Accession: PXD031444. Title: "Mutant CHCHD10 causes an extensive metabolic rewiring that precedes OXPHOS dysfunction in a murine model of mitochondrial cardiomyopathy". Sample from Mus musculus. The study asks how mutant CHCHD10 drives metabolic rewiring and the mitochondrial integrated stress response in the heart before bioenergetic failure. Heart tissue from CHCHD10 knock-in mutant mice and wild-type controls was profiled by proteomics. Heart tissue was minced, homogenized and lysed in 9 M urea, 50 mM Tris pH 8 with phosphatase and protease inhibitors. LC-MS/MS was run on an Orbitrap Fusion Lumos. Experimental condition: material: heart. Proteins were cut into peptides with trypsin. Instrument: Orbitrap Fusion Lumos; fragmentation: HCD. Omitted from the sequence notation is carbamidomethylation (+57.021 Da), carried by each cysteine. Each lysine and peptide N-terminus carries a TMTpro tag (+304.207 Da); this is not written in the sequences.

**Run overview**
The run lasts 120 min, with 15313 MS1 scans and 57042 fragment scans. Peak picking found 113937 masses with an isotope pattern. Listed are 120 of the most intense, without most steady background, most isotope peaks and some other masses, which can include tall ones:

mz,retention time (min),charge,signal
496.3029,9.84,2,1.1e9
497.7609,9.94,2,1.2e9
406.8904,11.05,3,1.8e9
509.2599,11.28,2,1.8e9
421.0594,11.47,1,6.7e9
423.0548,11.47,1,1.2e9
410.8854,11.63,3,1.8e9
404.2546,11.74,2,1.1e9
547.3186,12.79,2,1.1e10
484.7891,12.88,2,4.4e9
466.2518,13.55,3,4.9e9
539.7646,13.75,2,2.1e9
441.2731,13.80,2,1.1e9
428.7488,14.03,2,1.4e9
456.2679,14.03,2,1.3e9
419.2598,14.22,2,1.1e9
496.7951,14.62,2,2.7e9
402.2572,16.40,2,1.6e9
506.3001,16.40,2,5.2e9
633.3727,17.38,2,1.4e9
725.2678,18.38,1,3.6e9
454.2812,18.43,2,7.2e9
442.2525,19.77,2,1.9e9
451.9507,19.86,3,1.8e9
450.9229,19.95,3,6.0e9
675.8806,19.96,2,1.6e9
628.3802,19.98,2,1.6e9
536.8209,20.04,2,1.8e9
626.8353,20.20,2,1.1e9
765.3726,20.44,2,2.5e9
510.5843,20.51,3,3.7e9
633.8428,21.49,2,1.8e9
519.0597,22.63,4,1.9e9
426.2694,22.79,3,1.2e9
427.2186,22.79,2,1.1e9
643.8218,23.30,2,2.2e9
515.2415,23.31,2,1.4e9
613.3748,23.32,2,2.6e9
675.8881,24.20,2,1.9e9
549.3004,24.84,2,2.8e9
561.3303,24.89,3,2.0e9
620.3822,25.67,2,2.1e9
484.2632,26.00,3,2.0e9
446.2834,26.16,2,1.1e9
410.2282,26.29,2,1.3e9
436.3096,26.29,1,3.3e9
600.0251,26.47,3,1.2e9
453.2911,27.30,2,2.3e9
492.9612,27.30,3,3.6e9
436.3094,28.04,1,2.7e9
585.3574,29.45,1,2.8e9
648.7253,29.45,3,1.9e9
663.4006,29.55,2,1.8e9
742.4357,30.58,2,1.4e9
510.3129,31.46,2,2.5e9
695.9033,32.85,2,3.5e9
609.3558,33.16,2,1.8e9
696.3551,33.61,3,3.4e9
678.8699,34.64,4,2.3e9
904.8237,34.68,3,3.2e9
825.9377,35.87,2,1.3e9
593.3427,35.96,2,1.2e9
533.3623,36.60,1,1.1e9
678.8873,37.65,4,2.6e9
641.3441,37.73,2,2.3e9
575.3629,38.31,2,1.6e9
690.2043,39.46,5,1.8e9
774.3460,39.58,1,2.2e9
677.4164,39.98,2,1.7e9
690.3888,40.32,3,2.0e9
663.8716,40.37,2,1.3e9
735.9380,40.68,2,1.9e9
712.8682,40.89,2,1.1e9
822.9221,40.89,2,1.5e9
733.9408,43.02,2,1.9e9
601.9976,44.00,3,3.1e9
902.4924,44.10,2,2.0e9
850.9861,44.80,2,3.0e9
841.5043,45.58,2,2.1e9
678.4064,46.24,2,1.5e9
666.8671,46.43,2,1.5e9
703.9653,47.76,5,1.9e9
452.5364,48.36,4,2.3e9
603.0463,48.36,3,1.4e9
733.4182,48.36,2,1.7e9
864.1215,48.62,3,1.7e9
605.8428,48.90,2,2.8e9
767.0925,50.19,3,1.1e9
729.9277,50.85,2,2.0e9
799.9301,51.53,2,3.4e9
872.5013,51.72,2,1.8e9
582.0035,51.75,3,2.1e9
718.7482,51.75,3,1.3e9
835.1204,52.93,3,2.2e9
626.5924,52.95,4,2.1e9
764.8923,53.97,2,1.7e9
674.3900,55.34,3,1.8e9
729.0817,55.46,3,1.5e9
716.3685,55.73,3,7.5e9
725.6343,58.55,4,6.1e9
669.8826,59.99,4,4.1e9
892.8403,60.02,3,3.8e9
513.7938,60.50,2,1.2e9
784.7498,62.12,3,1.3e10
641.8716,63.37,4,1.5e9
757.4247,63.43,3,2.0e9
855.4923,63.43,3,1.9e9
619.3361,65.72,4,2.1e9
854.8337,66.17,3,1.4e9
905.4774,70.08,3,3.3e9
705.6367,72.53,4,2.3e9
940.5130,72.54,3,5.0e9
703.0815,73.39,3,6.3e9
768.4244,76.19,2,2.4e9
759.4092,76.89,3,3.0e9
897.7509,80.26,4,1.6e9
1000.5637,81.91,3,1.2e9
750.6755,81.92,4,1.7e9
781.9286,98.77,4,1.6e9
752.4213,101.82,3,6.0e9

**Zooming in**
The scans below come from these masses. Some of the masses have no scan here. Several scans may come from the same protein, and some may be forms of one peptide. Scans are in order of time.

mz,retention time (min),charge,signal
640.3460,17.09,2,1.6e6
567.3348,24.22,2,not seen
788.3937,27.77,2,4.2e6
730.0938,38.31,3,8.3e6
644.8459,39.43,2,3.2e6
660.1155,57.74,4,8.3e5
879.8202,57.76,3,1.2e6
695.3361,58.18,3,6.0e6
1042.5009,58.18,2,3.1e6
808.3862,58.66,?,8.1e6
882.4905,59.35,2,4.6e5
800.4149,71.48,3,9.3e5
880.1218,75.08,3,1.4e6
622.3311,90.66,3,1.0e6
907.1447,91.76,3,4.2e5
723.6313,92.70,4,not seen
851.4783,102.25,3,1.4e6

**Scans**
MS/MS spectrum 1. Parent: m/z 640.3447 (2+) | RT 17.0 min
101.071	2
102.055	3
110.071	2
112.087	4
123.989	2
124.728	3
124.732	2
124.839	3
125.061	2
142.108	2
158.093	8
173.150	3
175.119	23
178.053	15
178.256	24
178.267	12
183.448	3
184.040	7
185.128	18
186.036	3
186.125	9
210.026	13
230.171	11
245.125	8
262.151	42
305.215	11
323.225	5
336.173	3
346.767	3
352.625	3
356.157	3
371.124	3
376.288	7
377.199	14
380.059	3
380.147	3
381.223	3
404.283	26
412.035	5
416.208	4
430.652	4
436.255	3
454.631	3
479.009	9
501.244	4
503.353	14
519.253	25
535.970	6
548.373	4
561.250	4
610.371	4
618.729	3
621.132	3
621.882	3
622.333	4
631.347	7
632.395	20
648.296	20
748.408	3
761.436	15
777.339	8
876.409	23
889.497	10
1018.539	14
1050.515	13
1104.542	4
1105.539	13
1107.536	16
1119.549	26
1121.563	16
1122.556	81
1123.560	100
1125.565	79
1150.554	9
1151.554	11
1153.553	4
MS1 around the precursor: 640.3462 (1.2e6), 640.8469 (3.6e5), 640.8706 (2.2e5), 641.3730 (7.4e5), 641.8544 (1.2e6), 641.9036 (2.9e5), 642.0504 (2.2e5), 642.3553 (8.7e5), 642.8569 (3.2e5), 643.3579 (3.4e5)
Fragment assignments: y1 175.119 | y2 262.151 | y4 519.253 | y5 648.296 | y6 777.339 | y7 876.409 | b1 404.283 | b2 503.353 | b3 632.395 | b4 761.436 | b5 889.497 | b6 1018.539 | y1-17 158.093 | y2-17 245.125 | y4-18 501.244 | a1 376.288 | precursor-18^2+ 631.347 | imm(Q) 101.071 | imm(E) 102.055 | imm(R-17) 112.087 | whole tag 305.215
Best hit: VVEEQESR, high, 99%

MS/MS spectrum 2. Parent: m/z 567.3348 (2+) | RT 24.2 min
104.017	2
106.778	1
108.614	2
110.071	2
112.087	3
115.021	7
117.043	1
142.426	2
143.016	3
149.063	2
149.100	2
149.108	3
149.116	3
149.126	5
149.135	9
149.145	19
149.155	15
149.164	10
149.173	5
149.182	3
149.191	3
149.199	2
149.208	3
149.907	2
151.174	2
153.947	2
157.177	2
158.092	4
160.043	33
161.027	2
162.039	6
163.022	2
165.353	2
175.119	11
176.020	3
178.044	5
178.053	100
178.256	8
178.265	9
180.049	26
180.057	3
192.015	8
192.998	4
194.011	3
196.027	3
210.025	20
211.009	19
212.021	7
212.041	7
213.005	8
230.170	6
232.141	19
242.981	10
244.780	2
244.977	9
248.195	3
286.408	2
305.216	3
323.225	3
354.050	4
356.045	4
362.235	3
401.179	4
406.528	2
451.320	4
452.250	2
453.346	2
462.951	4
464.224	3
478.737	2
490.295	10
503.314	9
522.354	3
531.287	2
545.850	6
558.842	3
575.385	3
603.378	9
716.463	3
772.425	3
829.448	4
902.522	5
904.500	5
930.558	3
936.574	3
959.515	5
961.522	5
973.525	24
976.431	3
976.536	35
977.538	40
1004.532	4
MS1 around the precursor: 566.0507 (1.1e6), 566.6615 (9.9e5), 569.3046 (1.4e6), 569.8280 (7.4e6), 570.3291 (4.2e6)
Fragment assignments: y1 175.119 | y2 232.141 | y5 531.287 | y7 772.425 | b1 362.235 | b2 490.295 | b3 603.378 | b4 716.463 | b6 902.522 | y1-17 158.092 | y4-17 401.179 | a3 575.385 | imm(R-17) 112.087 | whole tag 305.216
Best hit: GQIIGEGR, fairly high, 90%

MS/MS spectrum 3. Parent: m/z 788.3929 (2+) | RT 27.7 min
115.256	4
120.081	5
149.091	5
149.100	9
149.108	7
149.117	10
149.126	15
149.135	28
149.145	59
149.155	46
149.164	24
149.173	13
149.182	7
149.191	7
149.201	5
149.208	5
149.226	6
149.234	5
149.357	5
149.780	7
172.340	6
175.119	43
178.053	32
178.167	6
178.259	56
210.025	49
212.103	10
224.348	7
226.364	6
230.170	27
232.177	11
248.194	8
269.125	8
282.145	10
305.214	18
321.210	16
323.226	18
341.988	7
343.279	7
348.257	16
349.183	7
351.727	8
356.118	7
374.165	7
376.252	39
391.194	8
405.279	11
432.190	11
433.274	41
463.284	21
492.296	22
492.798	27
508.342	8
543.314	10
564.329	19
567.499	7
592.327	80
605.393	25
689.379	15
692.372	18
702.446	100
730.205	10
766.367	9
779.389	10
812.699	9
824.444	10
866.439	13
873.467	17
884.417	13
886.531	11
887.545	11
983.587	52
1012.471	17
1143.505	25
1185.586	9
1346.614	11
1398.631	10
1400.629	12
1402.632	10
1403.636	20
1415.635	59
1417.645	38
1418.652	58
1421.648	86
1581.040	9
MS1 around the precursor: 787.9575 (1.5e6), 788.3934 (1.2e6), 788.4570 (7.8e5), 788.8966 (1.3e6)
Fragment assignments: y1 175.119 | y3 391.194 | y5^2+ 282.145 | y8 884.417 | y9 1012.471 | y10 1143.505 | b1 433.274 | b3 692.372 | b5 866.439 | b8 1185.586 | y3-17 374.165 | a1 405.279 | imm(F) 120.081 | whole tag 305.214
Best hit: QMQSSFTASER, fairly high, 90%
Further peaks fit a co-eluting peptide: ASEPPSPPGK/2 at m/z 787.96, with b2 463.284 | y2 508.342 | b3 592.327 | y3 605.393 | b4 689.379 | y4 702.446 | b6 873.467 | y6 886.531 | y7 983.587

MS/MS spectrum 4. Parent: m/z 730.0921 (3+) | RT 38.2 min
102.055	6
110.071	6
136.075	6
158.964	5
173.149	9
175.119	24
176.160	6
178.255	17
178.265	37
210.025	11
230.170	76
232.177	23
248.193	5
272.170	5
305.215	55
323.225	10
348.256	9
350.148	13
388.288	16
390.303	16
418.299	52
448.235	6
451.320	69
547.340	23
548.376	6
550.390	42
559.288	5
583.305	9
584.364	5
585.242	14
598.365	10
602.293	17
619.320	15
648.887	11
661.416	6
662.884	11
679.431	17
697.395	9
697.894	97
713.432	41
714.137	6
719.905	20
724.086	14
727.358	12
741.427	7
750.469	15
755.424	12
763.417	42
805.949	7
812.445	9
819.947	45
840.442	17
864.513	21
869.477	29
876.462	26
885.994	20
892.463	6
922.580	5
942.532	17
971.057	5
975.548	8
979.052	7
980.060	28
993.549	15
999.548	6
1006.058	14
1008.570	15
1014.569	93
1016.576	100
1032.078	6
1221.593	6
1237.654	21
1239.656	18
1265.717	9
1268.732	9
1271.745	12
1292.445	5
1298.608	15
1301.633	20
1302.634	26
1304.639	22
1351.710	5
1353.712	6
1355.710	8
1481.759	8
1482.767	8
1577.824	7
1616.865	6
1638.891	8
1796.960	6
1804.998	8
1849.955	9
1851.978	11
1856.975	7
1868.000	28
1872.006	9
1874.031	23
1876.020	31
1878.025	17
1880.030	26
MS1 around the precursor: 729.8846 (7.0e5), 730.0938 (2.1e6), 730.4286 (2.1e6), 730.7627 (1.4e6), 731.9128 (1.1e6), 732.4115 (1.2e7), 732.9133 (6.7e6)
Fragment assignments: y1 451.320 | y2 550.390 | y3 679.431 | y4 750.469 | y5 864.513 | y6 993.549 | y7^2+ 713.432 | y10^2+ 885.994 | b1 418.299 | b2 547.340 | b4 763.417 | b5^2+ 598.365 | b6^2+ 662.884 | b7^2+ 719.905 | b8^2+ 755.424 | b9 1638.891 | b9^2+ 819.947 | b10^2+ 869.477 | y3-18 661.416 | y6-18 975.548 | a1 390.303 | precursor-18^3+ 724.086 | imm(E) 102.055 | whole tag 305.215
Best hit: IETDKENAEVK, high, 99%

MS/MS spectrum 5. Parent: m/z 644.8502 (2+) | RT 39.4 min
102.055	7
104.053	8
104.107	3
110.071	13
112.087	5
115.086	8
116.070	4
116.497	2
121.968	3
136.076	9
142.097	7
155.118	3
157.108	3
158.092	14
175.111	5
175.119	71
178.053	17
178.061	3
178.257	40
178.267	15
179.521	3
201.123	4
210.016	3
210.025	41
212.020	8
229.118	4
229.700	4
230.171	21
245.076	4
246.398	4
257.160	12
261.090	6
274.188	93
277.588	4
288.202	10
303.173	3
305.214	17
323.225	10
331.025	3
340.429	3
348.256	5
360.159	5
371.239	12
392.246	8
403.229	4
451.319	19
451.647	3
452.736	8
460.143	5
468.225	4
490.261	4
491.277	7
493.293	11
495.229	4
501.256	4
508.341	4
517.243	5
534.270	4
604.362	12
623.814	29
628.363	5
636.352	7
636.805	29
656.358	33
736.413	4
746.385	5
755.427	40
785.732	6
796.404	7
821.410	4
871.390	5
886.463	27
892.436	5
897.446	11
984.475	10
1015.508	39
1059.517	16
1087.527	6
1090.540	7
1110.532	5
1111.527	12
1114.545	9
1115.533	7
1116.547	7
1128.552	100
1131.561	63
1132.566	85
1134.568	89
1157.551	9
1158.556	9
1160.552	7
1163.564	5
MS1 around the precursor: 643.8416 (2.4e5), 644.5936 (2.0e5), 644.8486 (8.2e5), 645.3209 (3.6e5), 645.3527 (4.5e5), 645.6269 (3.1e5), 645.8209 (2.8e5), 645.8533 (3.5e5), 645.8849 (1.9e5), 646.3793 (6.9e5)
Fragment assignments: y1 175.119 | y2 274.188 | y3 403.229 | y4 534.270 | y6 796.404 | y7 897.446 | b1 392.246 | b2 493.293 | b3 656.358 | b4 755.427 | b5 886.463 | b6 1015.508 | y1-18 157.108 | y1-17 158.092 | y2-17 257.160 | y4-17 517.243 | a3 628.363 | internal-VME 360.159 | internal-TYVM 495.229 | imm(E) 102.055 | imm(M) 104.053 | imm(R-17) 112.087 | imm(Y) 136.076 | whole tag 305.214
Best hit: STYVMEVR, high, 99%

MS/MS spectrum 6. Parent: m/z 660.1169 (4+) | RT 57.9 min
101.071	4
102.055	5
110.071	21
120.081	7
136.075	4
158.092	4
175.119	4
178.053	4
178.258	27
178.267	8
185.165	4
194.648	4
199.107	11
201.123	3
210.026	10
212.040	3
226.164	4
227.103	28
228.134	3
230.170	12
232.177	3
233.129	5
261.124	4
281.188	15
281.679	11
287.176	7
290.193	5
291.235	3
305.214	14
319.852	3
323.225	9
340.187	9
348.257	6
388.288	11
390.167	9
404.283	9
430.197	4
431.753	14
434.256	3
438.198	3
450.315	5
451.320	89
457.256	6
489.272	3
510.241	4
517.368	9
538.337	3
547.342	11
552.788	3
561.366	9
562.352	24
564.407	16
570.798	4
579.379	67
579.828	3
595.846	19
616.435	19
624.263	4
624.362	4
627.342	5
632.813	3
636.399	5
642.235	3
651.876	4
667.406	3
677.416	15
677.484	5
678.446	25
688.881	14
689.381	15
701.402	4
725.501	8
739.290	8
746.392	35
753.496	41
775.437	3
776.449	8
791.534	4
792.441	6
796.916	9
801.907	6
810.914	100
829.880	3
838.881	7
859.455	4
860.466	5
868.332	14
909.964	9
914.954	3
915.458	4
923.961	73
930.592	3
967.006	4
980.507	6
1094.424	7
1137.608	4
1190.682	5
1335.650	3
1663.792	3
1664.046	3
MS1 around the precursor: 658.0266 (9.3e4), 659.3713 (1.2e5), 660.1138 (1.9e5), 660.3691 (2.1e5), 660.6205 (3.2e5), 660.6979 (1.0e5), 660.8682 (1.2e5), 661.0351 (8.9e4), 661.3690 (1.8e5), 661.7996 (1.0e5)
Fragment assignments: y1 451.320 | y1^2+ 226.164 | y2 579.379 | y2^2+ 290.193 | y3 678.446 | y4 791.534 | b1 404.283 | b2 517.368 | b3 616.435 | b4 753.496 | b7^2+ 538.337 | b8 1190.682 | b8^2+ 595.846 | b9^2+ 624.362 | b10^2+ 688.881 | b11^2+ 746.392 | b12^2+ 810.914 | b14^2+ 923.961 | b15^2+ 980.507 | y2-18 561.366 | y2-17 562.352 | y2-17^2+ 281.679 | b12-18^2+ 801.907 | b14-18^2+ 914.954 | a4 725.501 | internal-EP-28 199.107 | internal-EP 227.103 | internal-VQ 228.134 | internal-PEL 340.187 | internal-PPQD 438.198 | internal-PPQDGE 624.263 | internal-PQDGED 642.235 | imm(Q) 101.071 | imm(E) 102.055 | imm(H) 110.071 | whole tag 305.214 | b10^2+ M+1 689.381 | b14-18^2+ M+1 915.458
Best hit: VLVHPPQDGEDEPELVQK, high, 99%

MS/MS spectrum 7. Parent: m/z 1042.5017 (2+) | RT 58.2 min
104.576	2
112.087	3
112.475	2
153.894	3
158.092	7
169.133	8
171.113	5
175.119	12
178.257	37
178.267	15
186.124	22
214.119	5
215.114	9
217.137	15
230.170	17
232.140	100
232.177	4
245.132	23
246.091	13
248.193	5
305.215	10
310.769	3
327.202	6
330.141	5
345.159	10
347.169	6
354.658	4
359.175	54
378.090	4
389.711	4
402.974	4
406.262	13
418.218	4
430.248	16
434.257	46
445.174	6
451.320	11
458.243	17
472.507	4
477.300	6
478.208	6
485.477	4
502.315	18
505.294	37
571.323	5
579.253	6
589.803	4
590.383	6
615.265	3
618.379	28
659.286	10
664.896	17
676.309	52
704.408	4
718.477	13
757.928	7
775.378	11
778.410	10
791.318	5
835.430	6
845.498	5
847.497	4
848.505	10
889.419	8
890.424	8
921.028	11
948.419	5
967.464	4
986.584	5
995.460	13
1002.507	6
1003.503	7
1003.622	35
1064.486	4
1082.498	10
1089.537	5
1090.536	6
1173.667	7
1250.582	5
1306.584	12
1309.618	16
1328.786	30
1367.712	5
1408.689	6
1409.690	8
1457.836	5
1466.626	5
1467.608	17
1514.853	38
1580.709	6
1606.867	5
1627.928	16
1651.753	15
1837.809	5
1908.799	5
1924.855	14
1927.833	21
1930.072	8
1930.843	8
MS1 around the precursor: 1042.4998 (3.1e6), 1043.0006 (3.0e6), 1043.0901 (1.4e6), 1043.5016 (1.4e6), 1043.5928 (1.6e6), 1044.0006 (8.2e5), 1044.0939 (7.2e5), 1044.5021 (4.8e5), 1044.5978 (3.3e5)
Fragment assignments: y1 175.119 | y2 232.140 | y3 347.169 | y4 478.208 | y5 579.253 | y6 676.309 | y7 775.378 | y8 889.419 | y9 1002.507 | y10 1089.537 | y12 1306.584 | y13 1466.626 | b1 434.257 | b2 505.294 | b3 618.379 | b4 778.410 | b5 835.430 | b6 995.460 | b7 1082.498 | b9 1309.618 | b10 1408.689 | y1-17 158.092 | y2-17 215.114 | y3-17 330.141 | y6-17 659.286 | b7-18 1064.486 | a1 406.262 | a2 477.300 | a3 590.383 | a6 967.464 | internal-LNV 327.202 | internal-ALC 345.159 | internal-CGC 378.090 | internal-PTMD 445.174 | imm(R-17) 112.087 | whole tag 305.215 | y8 M+1 890.424 | y9 M+1 1003.503 | y10 M+1 1090.536 | b10 M+1 1409.690
Best hit: EALCGCSLNVPTMDGR, high, 99%

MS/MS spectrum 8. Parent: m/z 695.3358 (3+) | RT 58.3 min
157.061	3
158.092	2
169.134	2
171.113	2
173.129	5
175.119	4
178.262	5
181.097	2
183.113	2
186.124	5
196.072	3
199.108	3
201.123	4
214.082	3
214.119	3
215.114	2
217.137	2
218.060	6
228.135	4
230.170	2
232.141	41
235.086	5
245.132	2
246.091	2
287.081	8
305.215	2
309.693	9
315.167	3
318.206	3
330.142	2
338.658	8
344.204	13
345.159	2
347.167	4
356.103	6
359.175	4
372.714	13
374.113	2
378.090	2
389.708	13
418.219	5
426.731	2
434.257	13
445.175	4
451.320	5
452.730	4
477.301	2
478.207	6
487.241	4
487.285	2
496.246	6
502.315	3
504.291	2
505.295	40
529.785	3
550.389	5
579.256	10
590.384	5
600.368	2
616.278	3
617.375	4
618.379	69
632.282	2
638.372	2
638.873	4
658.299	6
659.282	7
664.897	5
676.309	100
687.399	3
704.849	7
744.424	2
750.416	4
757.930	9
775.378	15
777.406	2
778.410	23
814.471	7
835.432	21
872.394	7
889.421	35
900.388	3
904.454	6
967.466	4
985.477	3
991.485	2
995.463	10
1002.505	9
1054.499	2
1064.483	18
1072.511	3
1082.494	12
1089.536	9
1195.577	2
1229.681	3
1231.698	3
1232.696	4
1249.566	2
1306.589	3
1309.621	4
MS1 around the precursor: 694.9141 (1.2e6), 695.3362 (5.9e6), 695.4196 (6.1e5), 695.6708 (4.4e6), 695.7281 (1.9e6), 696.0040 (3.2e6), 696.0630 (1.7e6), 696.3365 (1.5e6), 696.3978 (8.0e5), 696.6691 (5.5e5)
The same neutral mass as scan 7, in a different charge state and at about the same time. Shared peaks include scan 7's y4, y5, y6, y7, y8, y9, y10 and y12.
Fragment assignments: y1 175.119 | y2 232.141 | y3 347.167 | y4 478.207 | y5 579.256 | y6 676.309 | y6^2+ 338.658 | y7 775.378 | y8 889.421 | y9 1002.505 | y10 1089.536 | y11 1249.566 | y12 1306.589 | b1 434.257 | b2 505.295 | b3 618.379 | b4 778.410 | b5 835.432 | b6 995.463 | b7 1082.494 | b8 1195.577 | b9 1309.621 | y1-17 158.092 | y2-17 215.114 | y3-17 330.142 | y6-18 658.299 | y6-17 659.282 | y8-17 872.394 | y9-17 985.477 | y10-17 1072.511 | y11-18^2+ 616.278 | b2-18 487.285 | b3-18 600.368 | b7-18 1064.483 | a2 477.301 | a3 590.384 | a4 750.416 | a6 967.466 | a7 1054.499 | internal-PT-28 171.113 | internal-SL-28 173.129 | internal-PT-18 181.097 | internal-SL-18 183.113 | internal-NV-28 186.124 | internal-PT 199.108 | internal-SL 201.123 | internal-NV 214.119 | internal-CG 218.060 | internal-LN 228.135 | internal-SLN 315.167 | internal-ALC 345.159 | internal-CGC 378.090 | internal-PTMD 445.175 | whole tag 305.215
Best hit: EALCGCSLNVPTMDGR, high, 99%

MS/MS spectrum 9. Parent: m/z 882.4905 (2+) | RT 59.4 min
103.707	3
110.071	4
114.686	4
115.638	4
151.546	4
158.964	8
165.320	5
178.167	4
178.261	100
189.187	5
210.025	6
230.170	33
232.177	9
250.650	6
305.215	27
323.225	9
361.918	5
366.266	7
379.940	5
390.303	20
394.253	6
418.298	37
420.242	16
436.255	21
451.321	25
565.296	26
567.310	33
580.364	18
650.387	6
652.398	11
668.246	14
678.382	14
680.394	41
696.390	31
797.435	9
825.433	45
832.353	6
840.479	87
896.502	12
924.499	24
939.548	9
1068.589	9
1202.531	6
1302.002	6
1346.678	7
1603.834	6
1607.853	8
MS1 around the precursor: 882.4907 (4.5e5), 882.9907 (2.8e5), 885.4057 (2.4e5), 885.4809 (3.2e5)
Fragment assignments: y1 451.321 | y2 580.364 | y4 840.479 | y5 939.548 | y6 1068.589 | y8 1346.678 | b1 418.298 | b3 696.390 | b4 825.433 | b5 924.499 | b3-18 678.382 | a1 390.303 | a4 797.435 | a5 896.502 | whole tag 305.215
Best hit: IYDEVPYEK, high, 99%

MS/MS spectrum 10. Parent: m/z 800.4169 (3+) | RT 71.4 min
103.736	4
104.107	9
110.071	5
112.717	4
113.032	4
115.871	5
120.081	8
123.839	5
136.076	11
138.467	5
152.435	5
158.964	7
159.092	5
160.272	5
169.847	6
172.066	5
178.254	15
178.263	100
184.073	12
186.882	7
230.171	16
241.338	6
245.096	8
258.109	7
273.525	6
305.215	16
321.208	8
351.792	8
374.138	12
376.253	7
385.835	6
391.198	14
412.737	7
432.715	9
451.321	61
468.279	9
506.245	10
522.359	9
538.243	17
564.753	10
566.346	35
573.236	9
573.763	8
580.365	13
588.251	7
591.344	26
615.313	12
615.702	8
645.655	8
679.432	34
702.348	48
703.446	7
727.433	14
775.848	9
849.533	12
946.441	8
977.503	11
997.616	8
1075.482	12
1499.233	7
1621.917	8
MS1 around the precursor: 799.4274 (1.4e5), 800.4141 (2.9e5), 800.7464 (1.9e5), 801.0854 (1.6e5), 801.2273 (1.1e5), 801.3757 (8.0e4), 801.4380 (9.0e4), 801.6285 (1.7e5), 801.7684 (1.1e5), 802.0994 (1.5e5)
Fragment assignments: y1 451.321 | y2 566.346 | y3 679.432 | y5 849.533 | b1 468.279 | b2 615.313 | b3 702.348 | b5 946.441 | b6 1075.482 | internal-PM[Oxidation]E 374.138 | internal-PM[Oxidation]EAQ 573.236 | imm(F) 120.081 | imm(Y) 136.076 | whole tag 305.215
Best hit: YM[Oxidation]SPM[Oxidation]EAQEFGILDK, fairly high, 90%

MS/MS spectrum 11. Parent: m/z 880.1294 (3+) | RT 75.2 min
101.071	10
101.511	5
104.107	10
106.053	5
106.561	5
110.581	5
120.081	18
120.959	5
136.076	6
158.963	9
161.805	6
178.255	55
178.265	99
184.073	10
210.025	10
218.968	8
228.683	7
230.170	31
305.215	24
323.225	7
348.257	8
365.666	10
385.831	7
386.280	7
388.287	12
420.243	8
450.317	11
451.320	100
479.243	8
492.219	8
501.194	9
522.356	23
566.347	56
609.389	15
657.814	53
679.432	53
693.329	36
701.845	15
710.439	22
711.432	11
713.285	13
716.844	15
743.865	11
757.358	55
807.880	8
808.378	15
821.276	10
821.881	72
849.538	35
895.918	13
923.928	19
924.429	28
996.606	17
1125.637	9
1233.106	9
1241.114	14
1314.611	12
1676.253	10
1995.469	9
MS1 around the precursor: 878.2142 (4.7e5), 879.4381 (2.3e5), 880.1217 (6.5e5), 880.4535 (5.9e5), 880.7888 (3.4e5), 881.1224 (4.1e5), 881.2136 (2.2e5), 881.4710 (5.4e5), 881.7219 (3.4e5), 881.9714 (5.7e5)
Compared with scan 10, this peptide measures about 239.14 Da heavier. Recurring here: that scan's y1, y2, y3 and y5. Moved by the same mass: that scan's b6 to 1314.611 (b8 here).
Fragment assignments: y1 451.320 | y2 566.347 | y3 679.432 | y5 849.538 | y6 996.606 | b1 420.243 | b5^2+ 479.243 | b8 1314.611 | b8^2+ 657.814 | b9^2+ 693.329 | b10^2+ 757.358 | b11^2+ 821.881 | b13^2+ 923.928 | imm(Q) 101.071 | imm(F) 120.081 | imm(Y) 136.076 | whole tag 305.215 | b13^2+ M+1 924.429
Best hit: DRYMSPMEAQEFGILDK, fairly high, 90%

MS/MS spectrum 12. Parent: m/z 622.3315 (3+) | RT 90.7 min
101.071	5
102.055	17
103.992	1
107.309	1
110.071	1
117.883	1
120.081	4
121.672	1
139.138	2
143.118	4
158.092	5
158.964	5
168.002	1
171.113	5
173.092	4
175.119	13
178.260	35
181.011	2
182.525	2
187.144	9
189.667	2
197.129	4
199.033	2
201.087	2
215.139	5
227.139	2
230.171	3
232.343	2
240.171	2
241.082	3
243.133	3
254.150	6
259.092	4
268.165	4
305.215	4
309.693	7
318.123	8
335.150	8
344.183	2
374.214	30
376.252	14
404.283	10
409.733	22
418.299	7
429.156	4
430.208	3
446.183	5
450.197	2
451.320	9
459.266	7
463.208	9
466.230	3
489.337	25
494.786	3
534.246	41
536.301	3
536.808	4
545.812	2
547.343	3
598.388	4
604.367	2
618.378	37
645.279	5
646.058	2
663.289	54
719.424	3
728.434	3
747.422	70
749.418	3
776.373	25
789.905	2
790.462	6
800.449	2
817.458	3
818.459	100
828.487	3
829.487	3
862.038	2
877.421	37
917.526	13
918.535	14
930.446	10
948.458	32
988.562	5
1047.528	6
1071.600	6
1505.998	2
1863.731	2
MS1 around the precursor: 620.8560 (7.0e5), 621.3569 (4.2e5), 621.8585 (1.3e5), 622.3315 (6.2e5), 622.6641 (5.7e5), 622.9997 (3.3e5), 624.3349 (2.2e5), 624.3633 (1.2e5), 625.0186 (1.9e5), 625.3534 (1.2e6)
Fragment assignments: y1 175.119 | y2 335.150 | y3 463.208 | y4 534.246 | y5 663.289 | y6 776.373 | y7 877.421 | y8 948.458 | y9 1047.528 | b1 376.252 | b2 489.337 | b3 618.378 | b4 747.422 | b5 818.459 | b6 917.526 | b7 988.562 | y1-17 158.092 | y2-17 318.123 | y3-17 446.183 | y5-18 645.279 | y7-18^2+ 430.208 | y8-18 930.446 | b5-18 800.449 | b8-18 1071.600 | a4 719.424 | a5 790.462 | internal-AV-28 143.118 | internal-AV 171.113 | internal-AT 173.092 | internal-TL-28 187.144 | internal-TL-18 197.129 | internal-EA 201.087 | internal-TL 215.139 | internal-EE-18 241.082 | internal-LE 243.133 | internal-EE 259.092 | internal-TLE 344.183 | imm(Q) 101.071 | imm(E) 102.055 | whole tag 305.215 | b6 M+1 918.535
Best hit: ALEEAVATLEAQCR, high, 99%

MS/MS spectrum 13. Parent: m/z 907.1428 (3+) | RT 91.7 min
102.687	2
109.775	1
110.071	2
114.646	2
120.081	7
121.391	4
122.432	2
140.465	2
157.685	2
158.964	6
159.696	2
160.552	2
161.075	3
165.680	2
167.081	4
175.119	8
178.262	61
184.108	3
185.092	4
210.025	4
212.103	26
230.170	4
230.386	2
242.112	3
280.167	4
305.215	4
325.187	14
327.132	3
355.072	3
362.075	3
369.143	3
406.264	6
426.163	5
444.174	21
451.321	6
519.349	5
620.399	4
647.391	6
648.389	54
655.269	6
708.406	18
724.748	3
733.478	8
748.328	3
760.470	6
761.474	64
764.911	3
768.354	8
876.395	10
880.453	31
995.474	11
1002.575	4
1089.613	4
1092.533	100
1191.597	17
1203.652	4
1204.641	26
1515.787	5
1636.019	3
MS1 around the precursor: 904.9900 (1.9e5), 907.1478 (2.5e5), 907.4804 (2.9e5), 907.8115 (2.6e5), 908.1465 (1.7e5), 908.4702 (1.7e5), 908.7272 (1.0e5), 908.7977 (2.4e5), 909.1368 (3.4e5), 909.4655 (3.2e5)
Fragment assignments: y1 175.119 | y6 708.406 | y8 880.453 | y9 995.474 | y10 1092.533 | y11 1191.597 | y14 1515.787 | b1 406.264 | b2 519.349 | b3 648.389 | b4 761.474 | b7 1002.575 | b8 1089.613 | b9 1204.641 | a3 620.399 | a4 733.478 | internal-PN-28 184.108 | internal-PN 212.103 | internal-PGS 242.112 | internal-PNI 325.187 | internal-DPN 327.132 | internal-PGSSD 444.174 | imm(F) 120.081 | whole tag 305.215
Best hit: TLEIPGSSDPNIVPDGDFSSLVR, high, 99%

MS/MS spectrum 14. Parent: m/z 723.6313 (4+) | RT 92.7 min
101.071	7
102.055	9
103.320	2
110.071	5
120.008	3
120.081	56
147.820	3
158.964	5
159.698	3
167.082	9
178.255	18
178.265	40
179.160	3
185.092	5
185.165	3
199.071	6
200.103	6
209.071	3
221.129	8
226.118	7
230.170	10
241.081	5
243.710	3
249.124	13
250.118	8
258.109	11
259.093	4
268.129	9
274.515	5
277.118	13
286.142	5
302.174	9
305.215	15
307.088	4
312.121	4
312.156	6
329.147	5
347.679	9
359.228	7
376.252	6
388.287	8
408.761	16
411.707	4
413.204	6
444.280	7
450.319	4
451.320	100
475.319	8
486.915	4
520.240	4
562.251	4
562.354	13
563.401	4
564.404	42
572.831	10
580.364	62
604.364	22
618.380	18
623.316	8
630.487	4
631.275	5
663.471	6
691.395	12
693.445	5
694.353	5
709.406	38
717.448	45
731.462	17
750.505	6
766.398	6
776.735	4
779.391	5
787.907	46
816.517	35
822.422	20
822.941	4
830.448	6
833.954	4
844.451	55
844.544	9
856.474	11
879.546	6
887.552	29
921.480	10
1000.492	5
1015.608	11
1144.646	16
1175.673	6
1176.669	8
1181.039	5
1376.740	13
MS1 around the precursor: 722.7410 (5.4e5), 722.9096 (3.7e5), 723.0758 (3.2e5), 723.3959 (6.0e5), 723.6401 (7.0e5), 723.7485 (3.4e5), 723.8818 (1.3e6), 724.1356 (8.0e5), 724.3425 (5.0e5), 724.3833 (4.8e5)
Fragment assignments: y1 451.320 | y2 564.404 | y3 663.471 | y4 750.505 | y5 879.546 | b3 623.316 | b4 694.353 | b6 921.480 | internal-STP-18 268.129 | internal-STP 286.142 | internal-PQFEE 631.275 | imm(Q) 101.071 | imm(E) 102.055 | imm(F) 120.081 | whole tag 305.215
Best hit: GTCAQVCSTPQFEELESVLK, fairly high, 90%

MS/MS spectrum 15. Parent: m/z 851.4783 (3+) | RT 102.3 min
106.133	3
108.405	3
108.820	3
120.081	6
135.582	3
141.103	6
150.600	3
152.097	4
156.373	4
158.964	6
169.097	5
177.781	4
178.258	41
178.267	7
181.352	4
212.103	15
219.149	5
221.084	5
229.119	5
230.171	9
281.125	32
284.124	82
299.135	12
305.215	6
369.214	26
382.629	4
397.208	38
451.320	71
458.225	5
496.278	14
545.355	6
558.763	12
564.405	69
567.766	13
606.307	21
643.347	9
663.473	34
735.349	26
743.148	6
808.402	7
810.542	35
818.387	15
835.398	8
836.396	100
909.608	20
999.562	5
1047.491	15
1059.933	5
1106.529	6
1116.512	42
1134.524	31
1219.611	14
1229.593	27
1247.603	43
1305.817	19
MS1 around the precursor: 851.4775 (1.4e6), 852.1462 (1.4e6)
Fragment assignments: y1 451.320 | y2 564.405 | y3 663.473 | y4 810.542 | y5 909.608 | y9 1305.817 | b3 606.307 | b4 735.349 | b5 836.396 | b7 1047.491 | b8 1134.524 | b9 1247.603 | b5-18 818.387 | b8-18 1116.512 | b9-18 1229.593 | a5 808.402 | a8 1106.529 | a9 1219.611 | internal-PA-28 141.103 | internal-PA 169.097 | internal-PN 212.103 | internal-DI 229.119 | internal-PNS-18 281.125 | internal-PAD 284.124 | internal-PNS 299.135 | internal-SIPA 369.214 | internal-IPAD 397.208 | internal-PADIV 496.278 | internal-PADIVF 643.347 | imm(F) 120.081 | whole tag 305.215
Best hit: EGDETPNSIPADIVFVIK, high, 99%

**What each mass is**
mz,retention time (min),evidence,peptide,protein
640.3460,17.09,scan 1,VVEEQESR,C4b
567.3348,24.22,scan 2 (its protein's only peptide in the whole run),GQIIGEGR,Mrps5 (rests on one peptide)
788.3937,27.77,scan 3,QMQSSFTASER,Ktn1
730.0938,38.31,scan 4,IETDKENAEVK,Ktn1
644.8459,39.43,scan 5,STYVMEVR,Ktn1
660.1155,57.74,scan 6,VLVHPPQDGEDEPELVQK,Clpp
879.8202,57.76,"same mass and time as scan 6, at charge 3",VLVHPPQDGEDEPELVQK,Clpp
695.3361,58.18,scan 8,EALCGCSLNVPTMDGR,Dnajb4
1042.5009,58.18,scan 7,EALCGCSLNVPTMDGR,Dnajb4
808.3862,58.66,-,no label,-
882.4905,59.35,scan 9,IYDEVPYEK,Afap1l1
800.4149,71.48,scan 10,YM[Oxidation]SPM[Oxidation]EAQEFGILDK,Clpp
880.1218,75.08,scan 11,DRYMSPMEAQEFGILDK,Clpp
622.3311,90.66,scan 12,ALEEAVATLEAQCR,Afap1l1
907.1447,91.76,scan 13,TLEIPGSSDPNIVPDGDFSSLVR,C4b
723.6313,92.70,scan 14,GTCAQVCSTPQFEELESVLK,Ktn1
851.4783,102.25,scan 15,EGDETPNSIPADIVFVIK,Dnajb4

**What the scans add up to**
- Scans 1 and 13: 2 peptides of Complement C4-B (C4b, P01029). These scans cover residues 953-975 and 1452-1459 of its 1738 residues.
- Scans 3, 4, 5 and 14: 4 peptides of Kinectin (Ktn1, Q61595). These scans cover residues 276-286, 897-916, 1153-1163 and 1197-1204 of its 1327 residues.
- Scans 6, 10 and 11: 3 peptides of ATP-dependent Clp protease proteolytic subunit, mitochondrial (Clpp, O88696). These scans cover residues 223-257 of its 272 residues.
- Scans 7, 8 and 15: 2 peptides of DnaJ homolog subfamily B member 4 (Dnajb4, Q9D832). These scans cover residues 219-236 and 260-275 of its 337 residues.
- Scans 9 and 12: 2 peptides of Actin filament-associated protein 1-like 1 (Afap1l1, Q8BZI0). These scans cover residues 556-564 and 664-677 of its 768 residues.